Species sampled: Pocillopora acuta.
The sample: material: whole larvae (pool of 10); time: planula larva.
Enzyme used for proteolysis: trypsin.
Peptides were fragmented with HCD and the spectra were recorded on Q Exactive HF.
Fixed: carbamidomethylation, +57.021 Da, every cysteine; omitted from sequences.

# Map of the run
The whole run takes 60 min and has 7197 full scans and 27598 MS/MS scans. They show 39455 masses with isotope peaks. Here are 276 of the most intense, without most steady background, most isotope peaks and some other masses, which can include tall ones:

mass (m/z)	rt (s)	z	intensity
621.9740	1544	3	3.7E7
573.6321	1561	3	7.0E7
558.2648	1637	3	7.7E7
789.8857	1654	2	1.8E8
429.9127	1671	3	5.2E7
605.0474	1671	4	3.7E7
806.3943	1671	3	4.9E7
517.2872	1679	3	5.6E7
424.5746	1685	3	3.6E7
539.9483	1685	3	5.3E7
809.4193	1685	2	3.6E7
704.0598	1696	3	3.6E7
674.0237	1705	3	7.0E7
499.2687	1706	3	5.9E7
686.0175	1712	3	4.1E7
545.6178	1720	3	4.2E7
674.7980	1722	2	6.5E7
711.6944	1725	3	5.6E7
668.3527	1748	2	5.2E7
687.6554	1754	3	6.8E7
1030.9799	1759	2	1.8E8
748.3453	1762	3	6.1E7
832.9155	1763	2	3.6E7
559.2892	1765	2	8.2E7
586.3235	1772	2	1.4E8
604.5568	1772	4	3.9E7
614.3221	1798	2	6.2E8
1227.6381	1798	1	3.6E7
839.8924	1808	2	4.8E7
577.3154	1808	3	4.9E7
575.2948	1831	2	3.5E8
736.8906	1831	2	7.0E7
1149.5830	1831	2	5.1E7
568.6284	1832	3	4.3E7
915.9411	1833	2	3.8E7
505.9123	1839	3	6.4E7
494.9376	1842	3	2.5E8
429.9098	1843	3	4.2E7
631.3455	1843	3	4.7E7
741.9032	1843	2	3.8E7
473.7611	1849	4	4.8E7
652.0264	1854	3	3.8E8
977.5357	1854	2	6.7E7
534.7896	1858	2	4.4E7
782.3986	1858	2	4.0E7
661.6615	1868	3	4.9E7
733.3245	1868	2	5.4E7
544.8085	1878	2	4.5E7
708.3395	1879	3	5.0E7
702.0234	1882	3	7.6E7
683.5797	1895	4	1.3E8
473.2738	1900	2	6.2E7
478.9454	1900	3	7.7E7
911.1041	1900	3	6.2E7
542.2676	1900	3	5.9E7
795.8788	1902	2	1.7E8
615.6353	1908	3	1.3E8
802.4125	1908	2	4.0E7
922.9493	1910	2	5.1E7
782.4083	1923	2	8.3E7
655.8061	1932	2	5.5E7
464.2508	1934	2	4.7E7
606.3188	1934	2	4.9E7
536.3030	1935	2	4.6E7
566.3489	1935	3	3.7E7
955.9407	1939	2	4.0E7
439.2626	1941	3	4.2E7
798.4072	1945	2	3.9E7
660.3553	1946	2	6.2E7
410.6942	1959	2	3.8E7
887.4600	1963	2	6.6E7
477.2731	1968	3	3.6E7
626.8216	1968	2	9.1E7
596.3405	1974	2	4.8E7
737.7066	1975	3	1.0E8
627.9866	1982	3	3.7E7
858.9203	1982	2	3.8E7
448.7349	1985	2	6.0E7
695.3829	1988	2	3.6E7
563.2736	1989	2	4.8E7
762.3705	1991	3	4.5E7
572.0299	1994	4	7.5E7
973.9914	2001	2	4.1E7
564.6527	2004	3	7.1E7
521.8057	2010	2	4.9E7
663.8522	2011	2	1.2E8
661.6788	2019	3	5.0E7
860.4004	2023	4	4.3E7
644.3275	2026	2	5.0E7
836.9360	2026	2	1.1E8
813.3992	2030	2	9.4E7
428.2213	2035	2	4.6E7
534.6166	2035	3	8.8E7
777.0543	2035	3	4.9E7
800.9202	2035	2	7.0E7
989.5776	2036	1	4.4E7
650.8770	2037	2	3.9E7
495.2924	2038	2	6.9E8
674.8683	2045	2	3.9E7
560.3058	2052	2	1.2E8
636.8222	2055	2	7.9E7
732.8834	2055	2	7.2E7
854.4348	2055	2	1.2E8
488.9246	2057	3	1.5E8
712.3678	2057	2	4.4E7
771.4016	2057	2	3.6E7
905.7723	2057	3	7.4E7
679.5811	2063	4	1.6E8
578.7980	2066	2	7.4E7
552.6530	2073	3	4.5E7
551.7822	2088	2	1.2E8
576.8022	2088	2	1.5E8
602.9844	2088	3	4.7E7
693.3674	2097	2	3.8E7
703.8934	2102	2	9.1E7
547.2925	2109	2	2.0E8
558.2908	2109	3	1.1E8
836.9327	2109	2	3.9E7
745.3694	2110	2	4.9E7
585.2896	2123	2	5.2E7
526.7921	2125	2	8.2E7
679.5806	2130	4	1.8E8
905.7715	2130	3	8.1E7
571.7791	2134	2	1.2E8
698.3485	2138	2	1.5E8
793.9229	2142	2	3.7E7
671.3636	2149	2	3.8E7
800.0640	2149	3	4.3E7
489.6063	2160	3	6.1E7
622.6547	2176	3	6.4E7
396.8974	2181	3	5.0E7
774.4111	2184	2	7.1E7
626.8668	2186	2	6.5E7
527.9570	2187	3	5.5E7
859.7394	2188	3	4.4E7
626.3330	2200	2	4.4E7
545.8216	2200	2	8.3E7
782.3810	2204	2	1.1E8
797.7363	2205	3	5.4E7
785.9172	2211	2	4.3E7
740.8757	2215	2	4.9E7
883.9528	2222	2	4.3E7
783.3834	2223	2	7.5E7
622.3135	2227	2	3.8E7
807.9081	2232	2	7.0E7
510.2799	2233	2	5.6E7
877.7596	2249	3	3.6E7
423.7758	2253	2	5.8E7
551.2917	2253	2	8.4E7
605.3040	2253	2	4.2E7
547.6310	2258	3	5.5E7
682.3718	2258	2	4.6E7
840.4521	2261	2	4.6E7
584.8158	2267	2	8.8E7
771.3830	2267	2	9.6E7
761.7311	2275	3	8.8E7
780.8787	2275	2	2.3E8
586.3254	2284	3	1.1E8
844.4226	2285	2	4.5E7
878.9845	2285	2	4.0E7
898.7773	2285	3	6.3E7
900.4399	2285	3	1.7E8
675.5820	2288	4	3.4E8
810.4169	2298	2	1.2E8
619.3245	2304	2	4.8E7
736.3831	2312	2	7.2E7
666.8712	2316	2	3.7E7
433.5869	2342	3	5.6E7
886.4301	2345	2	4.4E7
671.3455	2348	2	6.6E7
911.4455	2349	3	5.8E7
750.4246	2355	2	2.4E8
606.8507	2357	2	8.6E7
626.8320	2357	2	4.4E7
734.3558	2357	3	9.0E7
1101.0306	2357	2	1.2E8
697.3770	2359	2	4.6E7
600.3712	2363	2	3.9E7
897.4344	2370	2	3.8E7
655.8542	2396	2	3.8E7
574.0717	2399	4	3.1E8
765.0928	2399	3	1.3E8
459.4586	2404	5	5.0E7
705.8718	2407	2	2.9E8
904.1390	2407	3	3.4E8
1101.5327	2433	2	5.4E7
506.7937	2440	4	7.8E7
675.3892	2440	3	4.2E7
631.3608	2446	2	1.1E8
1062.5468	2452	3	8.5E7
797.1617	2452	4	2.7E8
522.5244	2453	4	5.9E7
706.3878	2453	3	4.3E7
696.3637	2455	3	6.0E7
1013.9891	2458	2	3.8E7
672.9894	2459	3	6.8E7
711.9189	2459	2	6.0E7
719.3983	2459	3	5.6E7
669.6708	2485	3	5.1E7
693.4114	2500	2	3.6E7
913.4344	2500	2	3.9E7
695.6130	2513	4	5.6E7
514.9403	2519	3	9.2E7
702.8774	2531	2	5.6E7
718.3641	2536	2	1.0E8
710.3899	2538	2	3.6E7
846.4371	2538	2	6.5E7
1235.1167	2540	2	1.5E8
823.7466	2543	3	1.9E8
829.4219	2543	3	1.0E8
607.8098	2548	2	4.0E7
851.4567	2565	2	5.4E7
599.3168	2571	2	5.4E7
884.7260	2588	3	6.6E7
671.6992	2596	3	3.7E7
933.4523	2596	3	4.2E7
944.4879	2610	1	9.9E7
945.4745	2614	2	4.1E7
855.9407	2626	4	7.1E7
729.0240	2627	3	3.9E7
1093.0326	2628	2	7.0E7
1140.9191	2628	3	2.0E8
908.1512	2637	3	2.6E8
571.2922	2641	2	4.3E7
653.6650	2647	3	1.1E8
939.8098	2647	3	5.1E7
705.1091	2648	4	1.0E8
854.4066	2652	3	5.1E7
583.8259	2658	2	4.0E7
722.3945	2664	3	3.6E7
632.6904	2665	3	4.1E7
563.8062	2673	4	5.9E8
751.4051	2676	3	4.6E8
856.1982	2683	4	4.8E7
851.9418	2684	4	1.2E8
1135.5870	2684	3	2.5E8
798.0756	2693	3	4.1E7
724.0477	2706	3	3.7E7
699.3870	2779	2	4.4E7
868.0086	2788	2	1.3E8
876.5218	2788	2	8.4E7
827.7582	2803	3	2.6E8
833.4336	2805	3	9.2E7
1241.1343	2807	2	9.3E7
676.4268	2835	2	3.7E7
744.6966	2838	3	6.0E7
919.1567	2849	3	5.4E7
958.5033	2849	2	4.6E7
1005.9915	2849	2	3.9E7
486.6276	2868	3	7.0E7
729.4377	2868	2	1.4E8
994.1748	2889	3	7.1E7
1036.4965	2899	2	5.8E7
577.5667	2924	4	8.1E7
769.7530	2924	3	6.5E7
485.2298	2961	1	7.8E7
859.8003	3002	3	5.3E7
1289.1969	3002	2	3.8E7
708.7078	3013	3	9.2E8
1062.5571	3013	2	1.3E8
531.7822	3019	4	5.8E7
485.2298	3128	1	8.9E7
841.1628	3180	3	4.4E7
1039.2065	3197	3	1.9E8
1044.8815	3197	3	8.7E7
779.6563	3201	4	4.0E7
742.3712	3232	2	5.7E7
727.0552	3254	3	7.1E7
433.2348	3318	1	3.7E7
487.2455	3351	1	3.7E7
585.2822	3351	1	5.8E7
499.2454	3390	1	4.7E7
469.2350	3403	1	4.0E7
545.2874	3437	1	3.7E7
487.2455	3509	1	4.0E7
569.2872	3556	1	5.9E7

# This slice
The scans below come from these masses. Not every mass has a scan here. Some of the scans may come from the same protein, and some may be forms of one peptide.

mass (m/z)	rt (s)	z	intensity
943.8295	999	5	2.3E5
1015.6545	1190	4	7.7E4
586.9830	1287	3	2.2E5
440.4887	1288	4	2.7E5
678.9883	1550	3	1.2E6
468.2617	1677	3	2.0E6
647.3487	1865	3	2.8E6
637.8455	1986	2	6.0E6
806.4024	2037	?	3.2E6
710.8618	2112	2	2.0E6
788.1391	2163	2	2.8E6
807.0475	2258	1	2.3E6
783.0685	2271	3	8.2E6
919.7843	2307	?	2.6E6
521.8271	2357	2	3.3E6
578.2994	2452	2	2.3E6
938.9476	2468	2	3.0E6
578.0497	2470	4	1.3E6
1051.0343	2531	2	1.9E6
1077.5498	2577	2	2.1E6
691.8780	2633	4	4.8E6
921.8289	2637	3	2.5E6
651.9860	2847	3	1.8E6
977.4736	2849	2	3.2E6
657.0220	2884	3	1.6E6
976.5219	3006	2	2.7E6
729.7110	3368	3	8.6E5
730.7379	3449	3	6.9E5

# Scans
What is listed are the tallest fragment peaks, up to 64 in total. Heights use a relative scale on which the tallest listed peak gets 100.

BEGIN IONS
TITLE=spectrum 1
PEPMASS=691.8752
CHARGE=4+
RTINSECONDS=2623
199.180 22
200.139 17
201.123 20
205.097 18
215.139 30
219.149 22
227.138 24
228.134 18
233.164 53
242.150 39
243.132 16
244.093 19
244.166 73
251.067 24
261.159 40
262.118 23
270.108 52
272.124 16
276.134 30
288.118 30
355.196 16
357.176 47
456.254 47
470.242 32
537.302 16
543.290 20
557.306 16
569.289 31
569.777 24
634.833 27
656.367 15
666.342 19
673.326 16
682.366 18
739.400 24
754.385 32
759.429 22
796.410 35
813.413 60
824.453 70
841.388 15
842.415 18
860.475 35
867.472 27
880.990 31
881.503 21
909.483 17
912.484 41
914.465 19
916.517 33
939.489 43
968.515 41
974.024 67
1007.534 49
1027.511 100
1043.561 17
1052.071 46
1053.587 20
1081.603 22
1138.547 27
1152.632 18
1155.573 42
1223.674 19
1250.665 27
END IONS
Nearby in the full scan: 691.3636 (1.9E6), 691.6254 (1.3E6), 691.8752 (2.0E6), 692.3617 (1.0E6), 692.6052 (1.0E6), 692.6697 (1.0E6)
Leading candidate: GTELFLGVDALGLNIYEKEDKLTPK at M+1 (strong)
From: FERM domain-containing protein (PMEA_00008696, A0AAU9WPV4, Pocillopora meandrina)
Fragment annotation:
- y2-NH3, 227.138
- internal ALG, 242.150
- y2, 244.166
- b3-H2O, 270.108
- internal GVD, 272.124
- b3, 288.118
- internal DALG, 357.176
- y12++, 739.400
- y14++, 824.453
- y15++, 880.990
- b9-H2O, 914.465
- y16++, 916.517
- y17++, 974.024
- y19-NH3++, 1043.561
- y19++, 1052.071
- y10, 1250.665

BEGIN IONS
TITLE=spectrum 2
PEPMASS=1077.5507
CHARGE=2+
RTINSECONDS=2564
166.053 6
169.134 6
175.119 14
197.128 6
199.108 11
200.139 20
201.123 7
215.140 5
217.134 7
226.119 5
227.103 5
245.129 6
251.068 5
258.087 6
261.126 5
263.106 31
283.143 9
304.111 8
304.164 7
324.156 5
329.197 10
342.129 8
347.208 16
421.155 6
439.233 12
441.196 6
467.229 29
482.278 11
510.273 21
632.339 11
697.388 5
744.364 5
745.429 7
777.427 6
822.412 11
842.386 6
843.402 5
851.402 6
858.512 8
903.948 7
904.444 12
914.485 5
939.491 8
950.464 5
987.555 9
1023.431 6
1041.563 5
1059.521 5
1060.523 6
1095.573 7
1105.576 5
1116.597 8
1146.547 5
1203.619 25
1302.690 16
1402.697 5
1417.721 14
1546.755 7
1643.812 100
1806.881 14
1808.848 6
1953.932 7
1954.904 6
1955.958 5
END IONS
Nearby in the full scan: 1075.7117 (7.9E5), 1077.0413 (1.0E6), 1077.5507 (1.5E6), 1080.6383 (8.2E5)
Leading candidate: AKFYPEDVSEELIQEVTR at M+1 (very strong)
From: FERM domain-containing protein (PMEA_00008696, A0AAU9WPV4, Pocillopora meandrina)
Fragment annotation:
- y1, 175.119
- internal PE-CO, 199.108
- b2, 200.139
- internal VT, 201.123
- internal PE, 227.103
- internal YP, 261.126
- b3-H2O, 329.197
- internal PED, 342.129
- b3, 347.208
- internal KFY, 439.233
- internal PEDV, 441.196
- a4, 482.278
- b4, 510.273
- y5, 632.339
- y6, 745.429
- y14++, 822.412
- b7, 851.402
- y7, 858.512
- y15++, 903.948
- y15++ iso1, 904.444
- b8, 950.464
- y8, 987.555
- y9, 1116.597
- y10, 1203.619
- y11, 1302.690
- y12, 1417.721
- y13, 1546.755
- y14, 1643.812
- y15, 1806.881
- y16, 1953.932

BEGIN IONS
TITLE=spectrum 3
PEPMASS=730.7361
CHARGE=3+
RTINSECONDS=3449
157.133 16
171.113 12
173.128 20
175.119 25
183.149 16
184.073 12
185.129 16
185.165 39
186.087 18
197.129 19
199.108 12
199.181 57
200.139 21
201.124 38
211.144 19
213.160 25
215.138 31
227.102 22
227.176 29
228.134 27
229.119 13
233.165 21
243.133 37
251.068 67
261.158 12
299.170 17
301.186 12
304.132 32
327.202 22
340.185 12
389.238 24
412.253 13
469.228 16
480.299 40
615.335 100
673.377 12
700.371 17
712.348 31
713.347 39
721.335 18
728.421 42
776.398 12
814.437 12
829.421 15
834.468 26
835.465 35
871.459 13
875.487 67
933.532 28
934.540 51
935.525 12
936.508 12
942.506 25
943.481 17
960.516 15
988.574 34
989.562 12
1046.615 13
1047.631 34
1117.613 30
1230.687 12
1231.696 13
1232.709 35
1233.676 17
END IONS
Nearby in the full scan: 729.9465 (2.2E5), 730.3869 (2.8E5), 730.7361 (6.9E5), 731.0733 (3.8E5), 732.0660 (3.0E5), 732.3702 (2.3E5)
Leading candidate: IVNLYANTAIELFLPELEK (strong)
From: TOG domain-containing protein (PMEA_00025148, A0AAU9XMV5, Pocillopora meandrina)
Fragment annotation:
- a2, 185.165
- b2, 213.160
- b3, 327.202
- internal LPE, 340.185
- y3, 389.238
- internal PELE, 469.228
- y5, 615.335
- y6, 728.421
- b8-H2O, 871.459
- y7, 875.487
- b9-H2O, 942.506
- b9-NH3, 943.481
- b9, 960.516
- y8, 988.574
- y9, 1117.613
- y10, 1230.687
- y10 iso1, 1231.696

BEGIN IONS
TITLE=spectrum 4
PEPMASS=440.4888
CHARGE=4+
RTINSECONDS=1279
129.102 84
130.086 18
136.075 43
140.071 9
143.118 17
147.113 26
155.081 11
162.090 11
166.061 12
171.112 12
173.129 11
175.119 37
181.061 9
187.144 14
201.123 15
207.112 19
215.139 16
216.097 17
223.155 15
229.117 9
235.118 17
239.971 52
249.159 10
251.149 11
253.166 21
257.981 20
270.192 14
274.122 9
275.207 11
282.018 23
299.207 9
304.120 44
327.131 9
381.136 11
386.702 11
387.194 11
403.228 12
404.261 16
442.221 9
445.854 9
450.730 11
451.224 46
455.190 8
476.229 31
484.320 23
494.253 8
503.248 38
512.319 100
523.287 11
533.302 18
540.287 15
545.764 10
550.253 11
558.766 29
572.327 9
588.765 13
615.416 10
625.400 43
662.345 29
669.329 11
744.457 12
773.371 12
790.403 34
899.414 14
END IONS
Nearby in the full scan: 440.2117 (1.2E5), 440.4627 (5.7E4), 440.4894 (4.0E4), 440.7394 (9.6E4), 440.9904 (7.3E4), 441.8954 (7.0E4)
Leading candidate: IRLELESQQEETKR (very strong)
From: FERM domain-containing protein (PMEA_00008696, A0AAU9WPV4, Pocillopora meandrina)
Fragment annotation:
- y1, 175.119
- b2-NH3, 253.166
- b2, 270.192
- y6-H2O++, 386.702
- y6-NH3++, 387.194
- y3, 404.261
- y7-H2O++, 450.730
- y7-NH3++, 451.224
- a4, 484.320
- y8++, 503.248
- b4, 512.319
- y4, 533.302
- b9-H2O++, 540.287
- y9-H2O++, 558.766
- b5, 625.400
- y5, 662.345
- b11-H2O++, 669.329
- y6-NH3, 773.371
- y6, 790.403

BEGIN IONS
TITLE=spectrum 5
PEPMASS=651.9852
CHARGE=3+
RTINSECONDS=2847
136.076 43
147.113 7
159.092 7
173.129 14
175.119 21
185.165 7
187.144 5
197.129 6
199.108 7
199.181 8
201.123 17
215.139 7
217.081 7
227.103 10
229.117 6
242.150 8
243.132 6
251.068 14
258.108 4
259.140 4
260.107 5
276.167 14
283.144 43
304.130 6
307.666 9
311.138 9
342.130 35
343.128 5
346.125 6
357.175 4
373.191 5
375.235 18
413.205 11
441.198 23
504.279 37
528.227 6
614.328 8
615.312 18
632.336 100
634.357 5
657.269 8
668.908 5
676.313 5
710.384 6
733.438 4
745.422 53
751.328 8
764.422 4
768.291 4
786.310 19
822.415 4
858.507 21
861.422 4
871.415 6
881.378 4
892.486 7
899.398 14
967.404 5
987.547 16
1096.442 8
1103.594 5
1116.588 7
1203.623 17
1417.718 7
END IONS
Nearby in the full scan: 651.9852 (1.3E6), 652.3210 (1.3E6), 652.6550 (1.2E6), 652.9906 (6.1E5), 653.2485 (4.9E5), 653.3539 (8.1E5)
Leading candidate: FYPEDVSEELIQEVTR (very strong)
From: FERM domain-containing protein (PMEA_00008696, A0AAU9WPV4, Pocillopora meandrina)
Fragment annotation:
- immonium Y, 136.076
- internal VT-CO, 173.129
- y1, 175.119
- internal PE-CO, 199.108
- internal VT, 201.123
- internal EL-CO, 215.139
- internal SE, 217.081
- internal PE, 227.103
- internal EV, 229.117
- internal IQ, 242.150
- internal EL, 243.132
- internal QE, 258.108
- y2-NH3, 259.140
- y2, 276.167
- a2, 283.144
- y5-H2O++, 307.666
- b2, 311.138
- internal PED, 342.130
- internal SEE, 346.125
- internal QEV, 357.175
- y3, 375.235
- internal PEDV, 441.198
- y4, 504.279
- internal PEDVS, 528.227
- y5-H2O, 614.328
- y5-NH3, 615.312
- y5, 632.336
- internal PEDVSE, 657.269
- y6, 745.422
- b6, 751.328
- y14++, 822.415
- y7, 858.507
- b8, 967.404
- y8, 987.547
- b9, 1096.442
- y9, 1116.588
- y10, 1203.623
- y12, 1417.718

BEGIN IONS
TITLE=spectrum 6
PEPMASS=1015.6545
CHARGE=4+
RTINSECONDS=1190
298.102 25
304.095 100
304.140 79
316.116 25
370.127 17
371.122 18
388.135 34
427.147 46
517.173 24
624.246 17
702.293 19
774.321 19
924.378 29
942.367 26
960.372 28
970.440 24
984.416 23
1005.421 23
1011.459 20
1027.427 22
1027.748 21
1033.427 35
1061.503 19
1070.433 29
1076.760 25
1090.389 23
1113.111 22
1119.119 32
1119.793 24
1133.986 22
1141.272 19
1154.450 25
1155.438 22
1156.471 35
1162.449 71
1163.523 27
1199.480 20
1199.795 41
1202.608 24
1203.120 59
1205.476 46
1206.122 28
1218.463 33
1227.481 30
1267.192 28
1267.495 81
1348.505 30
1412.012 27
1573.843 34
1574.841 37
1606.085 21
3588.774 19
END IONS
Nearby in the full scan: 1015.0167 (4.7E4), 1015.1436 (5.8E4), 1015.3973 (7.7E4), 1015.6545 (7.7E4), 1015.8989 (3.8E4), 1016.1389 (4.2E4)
Leading candidate: no confident match

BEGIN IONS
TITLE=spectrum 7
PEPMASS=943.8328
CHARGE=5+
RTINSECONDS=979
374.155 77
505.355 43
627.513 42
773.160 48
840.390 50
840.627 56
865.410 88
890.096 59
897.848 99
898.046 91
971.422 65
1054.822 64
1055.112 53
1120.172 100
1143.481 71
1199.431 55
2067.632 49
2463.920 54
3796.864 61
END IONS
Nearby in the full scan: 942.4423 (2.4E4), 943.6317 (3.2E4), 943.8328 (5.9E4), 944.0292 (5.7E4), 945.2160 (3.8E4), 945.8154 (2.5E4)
Leading candidate: unknown

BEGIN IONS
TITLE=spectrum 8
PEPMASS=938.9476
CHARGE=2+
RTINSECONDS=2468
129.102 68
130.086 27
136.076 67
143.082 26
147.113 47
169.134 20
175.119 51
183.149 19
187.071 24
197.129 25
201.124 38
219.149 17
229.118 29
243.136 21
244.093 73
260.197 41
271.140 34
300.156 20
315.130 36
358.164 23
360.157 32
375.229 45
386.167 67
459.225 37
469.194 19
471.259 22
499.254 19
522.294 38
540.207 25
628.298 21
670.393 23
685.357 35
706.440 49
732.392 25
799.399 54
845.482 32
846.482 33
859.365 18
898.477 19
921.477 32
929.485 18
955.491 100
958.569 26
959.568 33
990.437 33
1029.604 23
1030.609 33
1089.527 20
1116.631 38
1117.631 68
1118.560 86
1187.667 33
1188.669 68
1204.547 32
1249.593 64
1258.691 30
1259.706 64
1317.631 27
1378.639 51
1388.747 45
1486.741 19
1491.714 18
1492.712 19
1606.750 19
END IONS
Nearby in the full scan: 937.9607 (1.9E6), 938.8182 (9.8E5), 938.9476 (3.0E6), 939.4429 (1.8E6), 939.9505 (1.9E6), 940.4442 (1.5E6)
Leading candidate: AAQDLEMYGVNYFDIK (very strong)
From: FERM domain-containing protein (PMEA_00008696, A0AAU9WPV4, Pocillopora meandrina)
Fragment annotation:
- y1-H2O, 129.102
- y1-NH3, 130.086
- immonium Y, 136.076
- b2, 143.082
- y1, 147.113
- y2, 260.197
- b3, 271.140
- internal AQD, 315.130
- internal DLE, 358.164
- y3, 375.229
- b4, 386.167
- a5, 471.259
- b5, 499.254
- y4, 522.294
- internal NYFD, 540.207
- b6, 628.298
- y5, 685.357
- y6, 799.399
- y7, 898.477
- y8, 955.491
- y9, 1118.560
- y10, 1249.593
- y11, 1378.639
- y12, 1491.714
- y12 iso1, 1492.712
- y13, 1606.750

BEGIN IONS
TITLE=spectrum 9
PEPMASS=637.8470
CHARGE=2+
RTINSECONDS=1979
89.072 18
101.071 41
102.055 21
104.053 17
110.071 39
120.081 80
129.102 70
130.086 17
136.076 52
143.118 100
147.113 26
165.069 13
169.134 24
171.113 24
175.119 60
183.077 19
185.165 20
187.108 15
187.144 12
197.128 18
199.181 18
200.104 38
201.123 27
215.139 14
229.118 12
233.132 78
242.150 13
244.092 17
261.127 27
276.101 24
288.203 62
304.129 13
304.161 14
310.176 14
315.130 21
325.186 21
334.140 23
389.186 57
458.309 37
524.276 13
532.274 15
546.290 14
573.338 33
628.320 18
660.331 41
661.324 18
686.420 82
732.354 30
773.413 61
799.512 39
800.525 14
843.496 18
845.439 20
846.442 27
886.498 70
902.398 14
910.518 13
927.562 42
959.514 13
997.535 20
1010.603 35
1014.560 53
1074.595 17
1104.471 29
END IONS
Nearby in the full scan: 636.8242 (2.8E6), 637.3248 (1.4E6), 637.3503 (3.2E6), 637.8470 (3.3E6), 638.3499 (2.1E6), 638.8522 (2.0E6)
Leading candidate: M[+15.9949]LQLLQEDLR (strong)
From: FERM domain-containing protein (PMEA_00008696, A0AAU9WPV4, Pocillopora meandrina)
Fragment annotation:
- immonium Q, 101.071
- immonium E, 102.055
- immonium M, 104.053
- y1, 175.119
- b2-CH4SO, 197.128
- a2, 233.132
- b2, 261.127
- y2, 288.203
- b3-CH4SO, 325.186
- b3, 389.186
- y4, 532.274
- y5, 660.331
- y6, 773.413
- y7, 886.498
- y8-NH3, 997.535
- y8, 1014.560
Probably mixed in: QDALIADLEER (2+, m/z 636.82): b2 244.092, y2 304.161, b3 315.130, y4 546.290, y6 732.354, y7 845.439

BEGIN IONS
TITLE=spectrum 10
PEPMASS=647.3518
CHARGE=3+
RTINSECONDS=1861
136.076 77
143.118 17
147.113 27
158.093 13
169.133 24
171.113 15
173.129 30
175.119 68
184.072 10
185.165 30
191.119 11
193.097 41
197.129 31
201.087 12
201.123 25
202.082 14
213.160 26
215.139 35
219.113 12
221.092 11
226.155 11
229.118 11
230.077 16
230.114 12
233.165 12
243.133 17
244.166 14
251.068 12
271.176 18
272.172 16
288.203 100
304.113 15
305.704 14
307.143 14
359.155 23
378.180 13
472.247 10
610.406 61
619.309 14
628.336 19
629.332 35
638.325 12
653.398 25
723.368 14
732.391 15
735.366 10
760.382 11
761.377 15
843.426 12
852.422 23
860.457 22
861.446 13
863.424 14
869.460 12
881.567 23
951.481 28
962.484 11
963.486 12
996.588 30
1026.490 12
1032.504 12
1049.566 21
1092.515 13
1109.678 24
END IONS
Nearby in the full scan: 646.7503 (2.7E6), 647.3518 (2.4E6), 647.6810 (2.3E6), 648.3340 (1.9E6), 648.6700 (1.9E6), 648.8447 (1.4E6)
Leading candidate: GYGNENPVIDGTIPLKPR (strong)
From: Right handed beta helix domain-containing protein (pdam_00018145, A0A3M6TY62, Pocillopora damicornis)
Fragment annotation:
- immonium Y, 136.076
- y1-NH3, 158.093
- y1, 175.119
- a2, 193.097
- b2, 221.092
- y2, 272.172
- y5++, 305.704
- y5, 610.406
- y17+++, 628.336
- y12++, 653.398
- y16++, 860.457
- y8, 881.567
- y9, 996.588
- y10, 1109.678

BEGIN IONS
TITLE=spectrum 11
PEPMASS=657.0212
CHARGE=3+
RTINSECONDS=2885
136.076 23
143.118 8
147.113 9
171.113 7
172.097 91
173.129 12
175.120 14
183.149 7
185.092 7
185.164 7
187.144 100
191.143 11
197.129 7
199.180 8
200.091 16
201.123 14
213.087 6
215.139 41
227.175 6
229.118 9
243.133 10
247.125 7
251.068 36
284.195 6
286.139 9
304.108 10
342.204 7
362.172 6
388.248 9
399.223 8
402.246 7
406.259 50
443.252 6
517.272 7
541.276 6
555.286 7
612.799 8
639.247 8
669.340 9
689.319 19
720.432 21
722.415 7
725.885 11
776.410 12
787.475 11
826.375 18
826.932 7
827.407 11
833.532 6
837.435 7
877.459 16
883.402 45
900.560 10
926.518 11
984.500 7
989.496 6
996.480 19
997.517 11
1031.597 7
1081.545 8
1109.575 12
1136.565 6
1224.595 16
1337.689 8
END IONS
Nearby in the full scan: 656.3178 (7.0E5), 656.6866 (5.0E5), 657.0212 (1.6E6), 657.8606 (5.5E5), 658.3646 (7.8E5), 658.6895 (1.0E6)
Leading candidate: TLTTTLLDLLGHGDDNIR at M+1 (very strong)
From: TOG domain-containing protein (PMEA_00025148, A0AAU9XMV5, Pocillopora meandrina)
Fragment annotation:
- internal LG-CO, 143.118
- internal LG, 171.113
- y1, 175.120
- a2, 187.144
- b2-H2O, 197.129
- internal LL-CO, 199.180
- internal LD-CO, 201.123
- b2, 215.139
- internal LL, 227.175
- internal LD, 229.118
- internal LLG, 284.195
- internal LLD, 342.204
- b4-H2O, 399.223
- y3, 402.246
- internal TLLD, 443.252
- y4, 517.272
- y10++, 555.286
- y11++, 612.799
- y12++, 669.340
- y6, 689.319
- y13++, 725.885
- y14++, 776.410
- y7, 826.375
- y15++, 826.932
- y16++, 877.459
- y8, 883.402
- y9, 996.480
- y10, 1109.575
- y11, 1224.595
- y12, 1337.689

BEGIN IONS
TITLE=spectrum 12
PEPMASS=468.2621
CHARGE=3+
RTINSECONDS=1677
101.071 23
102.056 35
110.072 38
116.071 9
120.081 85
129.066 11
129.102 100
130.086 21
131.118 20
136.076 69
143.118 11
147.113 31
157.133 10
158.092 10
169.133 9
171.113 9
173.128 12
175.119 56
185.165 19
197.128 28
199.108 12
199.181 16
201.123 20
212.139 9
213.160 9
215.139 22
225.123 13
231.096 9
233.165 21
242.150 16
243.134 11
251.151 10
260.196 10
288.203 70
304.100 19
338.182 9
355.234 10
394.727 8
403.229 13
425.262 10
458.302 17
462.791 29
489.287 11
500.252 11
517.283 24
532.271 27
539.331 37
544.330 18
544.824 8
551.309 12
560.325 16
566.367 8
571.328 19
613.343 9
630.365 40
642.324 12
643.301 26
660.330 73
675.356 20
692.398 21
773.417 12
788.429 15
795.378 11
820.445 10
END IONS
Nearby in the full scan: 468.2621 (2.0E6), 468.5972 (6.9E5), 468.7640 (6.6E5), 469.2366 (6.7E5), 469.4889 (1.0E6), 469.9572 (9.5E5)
Relative to scan 9, the neutral mass is about 128.09 Da heavier. Recurring here: scan 9's y1, y2, y4, y5 and y6. Moved by the same mass: that scan's b3 to 517.283 (b4 here).
Leading candidate: KM[+15.9949]LQLLQEDLR (very strong)
From: FERM domain-containing protein (PMEA_00008696, A0AAU9WPV4, Pocillopora meandrina)
Fragment annotation:
- immonium Q, 101.071
- immonium E, 102.056
- y1-NH3, 158.092
- y1, 175.119
- b2-CH4SO, 212.139
- y2, 288.203
- internal LQL, 355.234
- y3, 403.229
- a4, 489.287
- b4-NH3, 500.252
- b4, 517.283
- y4, 532.271
- b5-CH4SO, 566.367
- b5-NH3, 613.343
- b5, 630.365
- y5-H2O, 642.324
- y5-NH3, 643.301
- y5, 660.330
- y6, 773.417

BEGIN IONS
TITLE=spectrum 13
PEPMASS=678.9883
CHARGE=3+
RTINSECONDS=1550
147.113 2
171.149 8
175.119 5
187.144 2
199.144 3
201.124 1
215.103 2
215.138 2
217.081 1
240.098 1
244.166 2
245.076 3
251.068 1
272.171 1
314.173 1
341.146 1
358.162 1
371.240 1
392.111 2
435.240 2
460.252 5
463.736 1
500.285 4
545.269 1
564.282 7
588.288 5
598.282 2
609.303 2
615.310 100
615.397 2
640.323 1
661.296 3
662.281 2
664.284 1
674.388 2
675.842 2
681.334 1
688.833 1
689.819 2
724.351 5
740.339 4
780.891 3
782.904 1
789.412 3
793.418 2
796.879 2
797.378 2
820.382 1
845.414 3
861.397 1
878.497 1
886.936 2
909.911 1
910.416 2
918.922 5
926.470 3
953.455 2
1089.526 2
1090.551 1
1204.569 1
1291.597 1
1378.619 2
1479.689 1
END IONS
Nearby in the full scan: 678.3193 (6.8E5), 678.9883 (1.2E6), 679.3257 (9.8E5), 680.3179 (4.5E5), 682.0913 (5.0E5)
Leading candidate: VVDELTSSDYHDTLPSTR (strong)
From: Bifunctional purine biosynthesis protein ATIC (pdam_00013210, A0A3M6UB21, Pocillopora damicornis)
Fragment annotation:
- a2, 171.149
- y1, 175.119
- b2, 199.144
- b3, 314.173
- internal DEL, 358.162
- y4, 460.252
- y8++, 463.736
- y9++, 545.269
- y6, 674.388
- y12++, 689.819
- y13++, 740.339
- y7, 789.412
- y14++, 796.879
- y14++ iso1, 797.378
- y15++, 861.397
- y16-H2O++, 909.911
- y16-NH3++, 910.416
- y16++, 918.922
- y8, 926.470
- y9, 1089.526
- y10, 1204.569
- y11, 1291.597
- y12, 1378.619
- y13, 1479.689

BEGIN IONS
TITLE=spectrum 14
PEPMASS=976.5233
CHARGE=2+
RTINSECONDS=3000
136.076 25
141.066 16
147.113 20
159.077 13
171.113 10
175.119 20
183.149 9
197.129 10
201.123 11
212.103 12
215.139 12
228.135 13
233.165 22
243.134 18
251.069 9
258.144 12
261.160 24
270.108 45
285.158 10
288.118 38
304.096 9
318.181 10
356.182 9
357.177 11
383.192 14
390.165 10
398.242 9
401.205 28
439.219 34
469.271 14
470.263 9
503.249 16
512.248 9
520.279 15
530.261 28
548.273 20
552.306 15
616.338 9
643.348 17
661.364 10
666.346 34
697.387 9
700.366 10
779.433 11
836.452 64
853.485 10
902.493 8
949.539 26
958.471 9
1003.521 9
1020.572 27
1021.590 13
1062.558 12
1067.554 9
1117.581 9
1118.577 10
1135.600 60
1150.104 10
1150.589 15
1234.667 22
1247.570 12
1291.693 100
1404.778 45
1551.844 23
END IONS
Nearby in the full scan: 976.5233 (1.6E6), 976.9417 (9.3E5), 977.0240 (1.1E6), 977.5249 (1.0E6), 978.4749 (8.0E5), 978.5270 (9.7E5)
Leading candidate: GTELFLGVDALGLNIYEK (very strong)
From: FERM domain-containing protein (PMEA_00008696, A0AAU9WPV4, Pocillopora meandrina)
Fragment annotation:
- immonium Y, 136.076
- b2-H2O, 141.066
- y1, 147.113
- b2, 159.077
- internal LG, 171.113
- internal EL-CO, 215.139
- internal LN, 228.135
- internal LF-CO, 233.165
- internal EL, 243.134
- y2-H2O, 258.144
- internal LF, 261.160
- b3-H2O, 270.108
- internal GLN, 285.158
- b3, 288.118
- internal FLG, 318.181
- internal DALG, 357.177
- b4-H2O, 383.192
- internal LGLN, 398.242
- b4, 401.205
- y3, 439.219
- a5, 520.279
- b5-H2O, 530.261
- b5, 548.273
- y4, 552.306
- b6-H2O, 643.348
- b6, 661.364
- y5, 666.346
- b7-H2O, 700.366
- y6, 779.433
- y7, 836.452
- y8, 949.539
- b10, 1003.521
- y9, 1020.572
- y10-H2O, 1117.581
- y10-NH3, 1118.577
- y10, 1135.600
- y11, 1234.667
- y12, 1291.693
- y13, 1404.778
- y14, 1551.844

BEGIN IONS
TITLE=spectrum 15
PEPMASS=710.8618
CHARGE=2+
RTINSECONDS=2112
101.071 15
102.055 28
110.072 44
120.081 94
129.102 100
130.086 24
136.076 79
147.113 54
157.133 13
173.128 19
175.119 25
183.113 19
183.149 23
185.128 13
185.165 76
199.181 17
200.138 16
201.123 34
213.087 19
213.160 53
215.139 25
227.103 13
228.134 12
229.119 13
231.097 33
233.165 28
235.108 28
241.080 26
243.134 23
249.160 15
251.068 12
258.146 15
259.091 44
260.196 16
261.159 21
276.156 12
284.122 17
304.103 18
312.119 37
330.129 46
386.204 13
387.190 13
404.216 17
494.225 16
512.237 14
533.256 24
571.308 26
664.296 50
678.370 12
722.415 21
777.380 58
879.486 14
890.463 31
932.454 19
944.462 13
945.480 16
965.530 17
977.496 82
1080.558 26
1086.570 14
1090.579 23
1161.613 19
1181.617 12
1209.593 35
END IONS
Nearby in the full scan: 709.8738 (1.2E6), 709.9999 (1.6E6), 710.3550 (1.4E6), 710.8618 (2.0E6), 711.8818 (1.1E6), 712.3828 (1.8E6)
Leading candidate: EEALALLM[+15.9949]EQEK at M+1 (very strong)
From: FERM domain-containing protein (PMEA_00008696, A0AAU9WPV4, Pocillopora meandrina)
Fragment annotation:
- immonium Q, 101.071
- a1, 102.055
- y1-H2O, 129.102
- y1-NH3, 130.086
- y1, 147.113
- a2, 231.097
- b2-H2O, 241.080
- y2-H2O, 258.146
- b2, 259.091
- y2, 276.156
- b3-H2O, 312.119
- b3, 330.129
- y3-H2O, 386.204
- y3-NH3, 387.190
- y3, 404.216
- y4, 533.256
- y8, 977.496
- b10-CH4SO, 1080.558
- y9, 1090.579
- y10, 1161.613
- b11-CH4SO, 1209.593

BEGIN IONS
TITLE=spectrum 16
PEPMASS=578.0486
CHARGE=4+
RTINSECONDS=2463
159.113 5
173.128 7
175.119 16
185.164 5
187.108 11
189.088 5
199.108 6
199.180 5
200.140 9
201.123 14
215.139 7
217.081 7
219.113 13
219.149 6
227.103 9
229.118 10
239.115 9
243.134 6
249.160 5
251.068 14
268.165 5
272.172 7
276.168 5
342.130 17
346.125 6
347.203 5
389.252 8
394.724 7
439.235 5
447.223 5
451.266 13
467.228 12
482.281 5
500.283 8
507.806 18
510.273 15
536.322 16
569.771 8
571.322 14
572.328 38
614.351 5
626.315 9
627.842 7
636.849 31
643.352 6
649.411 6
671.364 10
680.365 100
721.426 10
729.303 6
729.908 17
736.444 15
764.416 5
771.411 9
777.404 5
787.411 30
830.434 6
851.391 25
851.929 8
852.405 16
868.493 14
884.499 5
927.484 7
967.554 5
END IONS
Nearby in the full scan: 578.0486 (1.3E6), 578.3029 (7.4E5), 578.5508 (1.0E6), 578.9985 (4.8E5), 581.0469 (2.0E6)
Leading candidate: AKFYPEDVSEELIQEVTRR (very strong)
From: FERM domain-containing protein (PMEA_00008696, A0AAU9WPV4, Pocillopora meandrina)
Fragment annotation:
- internal VS-CO, 159.113
- internal VT-CO, 173.128
- y1, 175.119
- internal VS, 187.108
- internal SE-CO, 189.088
- internal PE-CO, 199.108
- b2, 200.140
- internal VT, 201.123
- internal EL-CO, 215.139
- internal SE, 217.081
- internal PE, 227.103
- internal EV, 229.118
- internal EL, 243.134
- internal PED, 342.130
- internal SEE, 346.125
- b3, 347.203
- y6++, 394.724
- internal KFY, 439.235
- y7++, 451.266
- b8-NH3++, 467.228
- y8++, 507.806
- b4, 510.273
- y9++, 572.328
- y10-H2O++, 627.842
- y10++, 636.849
- y5-NH3, 643.352
- y11-H2O++, 671.364
- y11++, 680.365
- y12++, 729.908
- y6-NH3, 771.411
- y13++, 787.411
- b7, 851.391
- y14++, 851.929
- y7-NH3, 884.499

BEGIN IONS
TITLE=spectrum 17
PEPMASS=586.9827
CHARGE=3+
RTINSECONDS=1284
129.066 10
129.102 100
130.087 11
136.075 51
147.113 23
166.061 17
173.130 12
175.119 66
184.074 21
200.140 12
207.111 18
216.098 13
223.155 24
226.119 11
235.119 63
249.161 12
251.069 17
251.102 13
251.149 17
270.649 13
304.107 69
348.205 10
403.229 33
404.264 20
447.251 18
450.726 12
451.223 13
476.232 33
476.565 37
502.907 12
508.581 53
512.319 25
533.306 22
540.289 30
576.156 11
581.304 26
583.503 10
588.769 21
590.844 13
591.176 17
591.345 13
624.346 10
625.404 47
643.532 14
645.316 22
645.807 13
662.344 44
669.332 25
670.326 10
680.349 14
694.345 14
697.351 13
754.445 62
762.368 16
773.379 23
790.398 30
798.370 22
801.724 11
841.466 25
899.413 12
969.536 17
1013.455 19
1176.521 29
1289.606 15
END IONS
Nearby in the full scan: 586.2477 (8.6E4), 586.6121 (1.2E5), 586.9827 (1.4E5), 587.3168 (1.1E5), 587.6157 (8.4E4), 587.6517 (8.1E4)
Same neutral mass as scan 4, in a different charge state and at about the same time. Shared peaks include scan 4's b4, b5, y1, y3, y4, y5 and y6.
Leading candidate: IRLELESQQEETKR (very strong)
From: FERM domain-containing protein (PMEA_00008696, A0AAU9WPV4, Pocillopora meandrina)
Fragment annotation:
- y1, 175.119
- y3, 404.264
- y7-H2O++, 450.726
- y7-NH3++, 451.223
- b4, 512.319
- y4, 533.306
- b9-H2O++, 540.289
- precursor-NH3+++, 581.304
- b5, 625.404
- y5-NH3, 645.316
- y5, 662.344
- b11-H2O++, 669.332
- b6, 754.445
- y6-NH3, 773.379
- y6, 790.398
- b7, 841.466
- b8, 969.536
Probably mixed in: FSPHIYNTEEHIDR (3+, m/z 586.61): y3 403.229, y6 798.370, y9 1176.521, y10 1289.606

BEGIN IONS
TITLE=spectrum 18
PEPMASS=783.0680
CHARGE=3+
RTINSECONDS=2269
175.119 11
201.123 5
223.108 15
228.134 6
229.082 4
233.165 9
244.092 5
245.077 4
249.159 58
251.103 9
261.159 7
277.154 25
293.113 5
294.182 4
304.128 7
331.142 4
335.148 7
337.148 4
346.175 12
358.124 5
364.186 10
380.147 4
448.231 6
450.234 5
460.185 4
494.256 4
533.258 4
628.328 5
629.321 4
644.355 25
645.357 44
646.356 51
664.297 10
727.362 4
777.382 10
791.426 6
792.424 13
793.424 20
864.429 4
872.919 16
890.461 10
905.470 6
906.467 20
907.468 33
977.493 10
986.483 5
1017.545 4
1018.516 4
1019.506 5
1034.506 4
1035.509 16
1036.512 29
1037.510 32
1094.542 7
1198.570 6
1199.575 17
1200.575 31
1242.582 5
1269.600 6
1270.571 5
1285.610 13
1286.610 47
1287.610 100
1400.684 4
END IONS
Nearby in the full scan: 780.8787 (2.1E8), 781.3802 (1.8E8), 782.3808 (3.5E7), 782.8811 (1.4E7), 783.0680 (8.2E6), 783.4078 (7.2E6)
Leading candidate: MAQEIVQKEEALALLM[+15.9949]EQEK (strong)
From: FERM domain-containing protein (PMEA_00008696, A0AAU9WPV4, Pocillopora meandrina)
Fragment annotation:
- b3, 331.142
- b4, 460.185
- y4, 533.258
- b11++, 629.321
- precursor-NH3+++, 777.382
- y7, 906.467
- y8, 977.493
- b18++, 1036.512

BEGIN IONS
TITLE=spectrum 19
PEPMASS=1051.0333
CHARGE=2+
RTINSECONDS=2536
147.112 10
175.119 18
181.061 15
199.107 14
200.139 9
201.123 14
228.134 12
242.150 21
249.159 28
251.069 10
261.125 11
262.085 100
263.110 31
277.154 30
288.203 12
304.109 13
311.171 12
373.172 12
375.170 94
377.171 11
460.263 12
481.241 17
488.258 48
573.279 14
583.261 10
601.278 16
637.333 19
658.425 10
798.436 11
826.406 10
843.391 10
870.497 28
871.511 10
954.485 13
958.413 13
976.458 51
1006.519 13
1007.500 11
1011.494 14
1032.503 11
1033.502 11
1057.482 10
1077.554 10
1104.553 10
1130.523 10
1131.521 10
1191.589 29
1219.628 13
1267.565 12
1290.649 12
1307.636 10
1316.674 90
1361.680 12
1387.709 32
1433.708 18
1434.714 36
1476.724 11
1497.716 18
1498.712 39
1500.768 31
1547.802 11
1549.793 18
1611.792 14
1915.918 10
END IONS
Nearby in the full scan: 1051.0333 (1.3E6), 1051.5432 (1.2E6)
Leading candidate: EVSDGIIAPGYEPDALDVLK (strong)
From: Bifunctional purine biosynthesis protein ATIC (pdam_00013210, A0A3M6UB21, Pocillopora damicornis)
Fragment annotation:
- y1, 147.112
- a2, 201.123
- internal SDGI, 373.172
- y10-NH3++, 573.279
- b6-H2O, 583.261
- b6, 601.278
- y6, 658.425
- y15-H2O++, 798.436
- y8, 870.497
- y11, 1219.628
- y12, 1316.674
- y13, 1387.709
- y14, 1500.768

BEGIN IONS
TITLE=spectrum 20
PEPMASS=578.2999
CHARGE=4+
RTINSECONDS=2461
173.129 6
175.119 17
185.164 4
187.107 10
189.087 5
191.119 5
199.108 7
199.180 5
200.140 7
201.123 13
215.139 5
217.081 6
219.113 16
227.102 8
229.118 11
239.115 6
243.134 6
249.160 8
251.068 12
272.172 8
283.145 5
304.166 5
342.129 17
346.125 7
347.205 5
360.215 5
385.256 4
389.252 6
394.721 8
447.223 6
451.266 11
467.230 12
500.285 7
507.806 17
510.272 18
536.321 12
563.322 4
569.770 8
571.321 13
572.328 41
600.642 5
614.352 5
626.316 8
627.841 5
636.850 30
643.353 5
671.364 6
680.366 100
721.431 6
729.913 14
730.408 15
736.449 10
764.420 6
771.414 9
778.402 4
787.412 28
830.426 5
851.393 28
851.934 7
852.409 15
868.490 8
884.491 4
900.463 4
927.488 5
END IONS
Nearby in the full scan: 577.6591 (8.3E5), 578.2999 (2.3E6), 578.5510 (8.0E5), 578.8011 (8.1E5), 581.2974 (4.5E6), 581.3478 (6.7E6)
Leading candidate: AKFYPEDVSEELIQEVTRR at M+1 (very strong)
From: FERM domain-containing protein (PMEA_00008696, A0AAU9WPV4, Pocillopora meandrina)
Fragment annotation:
- internal VT-CO, 173.129
- y1, 175.119
- internal VS, 187.107
- internal SE-CO, 189.087
- internal PE-CO, 199.108
- b2, 200.140
- internal VT, 201.123
- internal EL-CO, 215.139
- internal SE, 217.081
- internal PE, 227.102
- internal EV, 229.118
- internal EL, 243.134
- b5++, 304.166
- internal PED, 342.129
- internal SEE, 346.125
- b3, 347.205
- y6++, 394.721
- y7++, 451.266
- y8++, 507.806
- b4, 510.272
- y9-H2O++, 563.322
- y9++, 572.328
- y15+++, 600.642
- y10-H2O++, 627.841
- y10++, 636.850
- y5-NH3, 643.353
- y11-H2O++, 671.364
- y11++, 680.366
- y6-NH3, 771.414
- y13-H2O++, 778.402
- y13++, 787.412
- b7, 851.393
- y14++, 851.934
- y7-NH3, 884.491
- y15++, 900.463

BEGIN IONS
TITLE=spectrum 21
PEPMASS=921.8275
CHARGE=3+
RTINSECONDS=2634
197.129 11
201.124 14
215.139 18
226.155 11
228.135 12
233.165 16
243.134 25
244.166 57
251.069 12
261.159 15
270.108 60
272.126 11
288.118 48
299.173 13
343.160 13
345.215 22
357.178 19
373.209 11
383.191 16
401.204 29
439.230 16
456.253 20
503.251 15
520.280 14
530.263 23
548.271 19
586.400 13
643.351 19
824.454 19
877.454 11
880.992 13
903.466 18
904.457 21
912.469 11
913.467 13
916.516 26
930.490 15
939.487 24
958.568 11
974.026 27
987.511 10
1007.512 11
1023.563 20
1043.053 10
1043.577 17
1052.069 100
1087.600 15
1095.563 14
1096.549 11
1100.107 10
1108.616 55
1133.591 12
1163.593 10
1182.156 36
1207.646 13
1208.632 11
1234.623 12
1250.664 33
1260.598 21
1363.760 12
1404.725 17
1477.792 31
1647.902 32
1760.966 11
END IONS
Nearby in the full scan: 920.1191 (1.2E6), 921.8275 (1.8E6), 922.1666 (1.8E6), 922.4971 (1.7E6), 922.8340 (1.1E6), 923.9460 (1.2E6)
Relative to scan 14, this peptide measures about 811.43 Da heavier. Recurring here: that scan's b3, b4 and b5. Moved by the same mass: that scan's y3 to 1250.664 (y10 here), y4 to 1363.760 (y11 here), y5 to 1477.792 (y12 here), y7 to 1647.902 (y14 here), y8 to 1760.966 (y15 here).
Leading candidate: GTELFLGVDALGLNIYEKEDKLTPK (very strong)
From: FERM domain-containing protein (PMEA_00008696, A0AAU9WPV4, Pocillopora meandrina)
Fragment annotation:
- internal LT-H2O, 197.129
- internal LT, 215.139
- y2-H2O, 226.155
- internal LN, 228.135
- internal LF-CO, 233.165
- internal EL, 243.134
- y2, 244.166
- internal LF, 261.159
- b3-H2O, 270.108
- internal GVD, 272.126
- b3, 288.118
- internal GVDA, 343.160
- y3, 345.215
- internal DALG, 357.178
- a4, 373.209
- b4-H2O, 383.191
- b4, 401.204
- a5, 520.280
- b5-H2O, 530.263
- b5, 548.271
- y5, 586.400
- b6-H2O, 643.351
- y14++, 824.454
- y15++, 880.992
- y16++, 916.516
- y8, 958.568
- y17++, 974.026
- y18++, 1023.563
- y19-H2O++, 1043.053
- y19++, 1052.069
- y9, 1087.600
- y20-NH3++, 1100.107
- y20++, 1108.616
- y21++, 1182.156
- y10, 1250.664
- y11, 1363.760
- y12, 1477.792
- y14, 1647.902
- y15, 1760.966

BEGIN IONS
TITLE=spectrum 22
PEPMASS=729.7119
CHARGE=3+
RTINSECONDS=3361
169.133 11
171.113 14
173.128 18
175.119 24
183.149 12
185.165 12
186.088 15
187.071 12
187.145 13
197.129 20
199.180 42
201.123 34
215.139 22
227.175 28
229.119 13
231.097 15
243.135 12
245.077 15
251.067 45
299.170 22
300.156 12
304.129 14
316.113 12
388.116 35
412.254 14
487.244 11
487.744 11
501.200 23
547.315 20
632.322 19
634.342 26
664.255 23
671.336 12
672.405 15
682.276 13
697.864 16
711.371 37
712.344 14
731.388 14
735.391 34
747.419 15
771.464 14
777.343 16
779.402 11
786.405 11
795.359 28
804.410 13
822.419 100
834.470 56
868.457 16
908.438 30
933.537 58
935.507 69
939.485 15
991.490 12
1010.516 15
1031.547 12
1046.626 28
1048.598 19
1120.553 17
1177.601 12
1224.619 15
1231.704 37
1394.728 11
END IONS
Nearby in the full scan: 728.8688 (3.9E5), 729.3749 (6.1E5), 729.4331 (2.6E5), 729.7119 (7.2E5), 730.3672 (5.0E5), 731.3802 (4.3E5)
Leading candidate: EEM[+15.9949]LYLLTEIISTSADTIK at M+1 (very strong)
From: TOG domain-containing protein (PMEA_00025148, A0AAU9XMV5, Pocillopora meandrina)
Fragment annotation:
- a2, 231.097
- b3-H2O, 388.116
- b4-H2O, 501.200
- y5, 547.315
- y6, 634.342
- b5-H2O, 664.255
- b5, 682.276
- y7, 735.391
- b6-H2O, 777.343
- b6, 795.359
- y8-H2O, 804.410
- y8, 822.419
- y15++, 834.470
- b7, 908.438
- y9, 935.507
- b8-H2O, 991.490
- y10-NH3, 1031.547
- y10, 1048.598

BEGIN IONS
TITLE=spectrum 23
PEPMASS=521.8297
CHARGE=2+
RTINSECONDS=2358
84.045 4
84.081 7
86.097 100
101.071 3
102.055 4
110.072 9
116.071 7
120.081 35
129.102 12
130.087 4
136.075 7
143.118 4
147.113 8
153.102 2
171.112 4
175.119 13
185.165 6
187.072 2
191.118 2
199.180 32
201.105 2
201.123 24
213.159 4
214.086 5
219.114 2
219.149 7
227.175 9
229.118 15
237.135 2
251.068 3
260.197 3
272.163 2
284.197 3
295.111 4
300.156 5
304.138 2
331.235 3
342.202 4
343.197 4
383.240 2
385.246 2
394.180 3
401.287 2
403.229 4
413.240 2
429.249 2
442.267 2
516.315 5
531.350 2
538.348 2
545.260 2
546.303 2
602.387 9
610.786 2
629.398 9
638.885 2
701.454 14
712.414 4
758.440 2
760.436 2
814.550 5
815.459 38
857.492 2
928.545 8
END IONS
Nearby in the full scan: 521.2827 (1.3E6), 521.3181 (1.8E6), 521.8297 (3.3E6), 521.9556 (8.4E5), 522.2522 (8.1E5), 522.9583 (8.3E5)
Leading candidate: DLIVASIALK (very strong)
From: Bifunctional purine biosynthesis protein ATIC (pdam_00013210, A0A3M6UB21, Pocillopora damicornis)
Fragment annotation:
- immonium K-NH3, 84.081
- immonium L/I, 86.097
- y1-H2O, 129.102
- y1-NH3, 130.087
- y1, 147.113
- a2, 201.123
- b2, 229.118
- y2, 260.197
- internal ASI, 272.163
- internal IVA, 284.197
- y3, 331.235
- b3, 342.202
- internal ASIA, 343.197
- internal SIAL, 385.246
- y5, 531.350
- y6, 602.387
- y7, 701.454
Probably mixed in: FM[+15.9949]VLSLPTIYHVK (3+, m/z 521.96): b2 295.111, y3 383.240, b3 394.180, y4 546.303, y6 760.436, y7 857.492

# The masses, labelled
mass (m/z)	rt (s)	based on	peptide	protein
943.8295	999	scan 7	unknown	-
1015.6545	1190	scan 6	unknown	-
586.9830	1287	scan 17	IRLELESQQEETKR	FERM domain-containing protein (A0AAU9WPV4)
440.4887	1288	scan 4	IRLELESQQEETKR	FERM domain-containing protein (A0AAU9WPV4)
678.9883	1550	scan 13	VVDELTSSDYHDTLPSTR	Bifunctional purine biosynthesis protein ATIC (A0A3M6UB21)
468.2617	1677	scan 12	KM[+15.9949]LQLLQEDLR	FERM domain-containing protein (A0AAU9WPV4)
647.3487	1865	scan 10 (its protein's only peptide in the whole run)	GYGNENPVIDGTIPLKPR	Right handed beta helix domain-containing protein (A0A3M6TY62) (rests on one peptide)
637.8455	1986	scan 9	M[+15.9949]LQLLQEDLR	FERM domain-containing protein (A0AAU9WPV4)
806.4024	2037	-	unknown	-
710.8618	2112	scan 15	EEALALLM[+15.9949]EQEK at M+1	FERM domain-containing protein (A0AAU9WPV4)
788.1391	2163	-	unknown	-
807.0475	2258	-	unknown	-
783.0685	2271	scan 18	MAQEIVQKEEALALLM[+15.9949]EQEK	FERM domain-containing protein (A0AAU9WPV4)
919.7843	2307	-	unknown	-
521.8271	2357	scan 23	DLIVASIALK	Bifunctional purine biosynthesis protein ATIC (A0A3M6UB21)
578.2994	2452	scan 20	AKFYPEDVSEELIQEVTRR at M+1	FERM domain-containing protein (A0AAU9WPV4)
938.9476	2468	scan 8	AAQDLEMYGVNYFDIK	FERM domain-containing protein (A0AAU9WPV4)
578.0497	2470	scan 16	AKFYPEDVSEELIQEVTRR	FERM domain-containing protein (A0AAU9WPV4)
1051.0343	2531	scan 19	EVSDGIIAPGYEPDALDVLK	Bifunctional purine biosynthesis protein ATIC (A0A3M6UB21)
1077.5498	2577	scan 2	AKFYPEDVSEELIQEVTR at M+1	FERM domain-containing protein (A0AAU9WPV4)
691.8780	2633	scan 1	GTELFLGVDALGLNIYEKEDKLTPK at M+1	FERM domain-containing protein (A0AAU9WPV4)
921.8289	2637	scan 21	GTELFLGVDALGLNIYEKEDKLTPK	FERM domain-containing protein (A0AAU9WPV4)
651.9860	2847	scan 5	FYPEDVSEELIQEVTR	FERM domain-containing protein (A0AAU9WPV4)
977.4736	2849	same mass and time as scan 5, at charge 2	FYPEDVSEELIQEVTR	FERM domain-containing protein (A0AAU9WPV4)
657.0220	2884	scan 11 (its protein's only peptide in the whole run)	TLTTTLLDLLGHGDDNIR at M+1	TOG domain-containing protein (A0AAU9XMV5) (rests on one peptide)
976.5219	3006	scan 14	GTELFLGVDALGLNIYEK	FERM domain-containing protein (A0AAU9WPV4)
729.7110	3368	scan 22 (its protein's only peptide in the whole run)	EEM[+15.9949]LYLLTEIISTSADTIK at M+1	TOG domain-containing protein (A0AAU9XMV5) (rests on one peptide)
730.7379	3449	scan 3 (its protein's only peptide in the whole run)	IVNLYANTAIELFLPELEK	TOG domain-containing protein (A0AAU9XMV5) (rests on one peptide)

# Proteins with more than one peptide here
- Scans 1, 2, 4, 5, 8, 9, 12, 14, 15, 16, 17, 18, 20 and 21: 11 peptides of FERM domain-containing protein (PMEA_00008696, A0AAU9WPV4, Pocillopora meandrina). These scans cover residues 82-100, 192-207, 211-235, 408-427, 436-449 and 511-521 of its 566 residues.
- Scans 3, 11 and 22: 3 peptides of TOG domain-containing protein (PMEA_00025148, A0AAU9XMV5, Pocillopora meandrina). These scans cover residues 1072-1090, 1843-1861 and 2464-2481 of its 2712 residues.
- Scans 13, 19 and 23: 3 peptides of Bifunctional purine biosynthesis protein ATIC (pdam_00013210, A0A3M6UB21, Pocillopora damicornis). These scans cover residues 180-197, 362-381 and 443-452 of its 618 residues.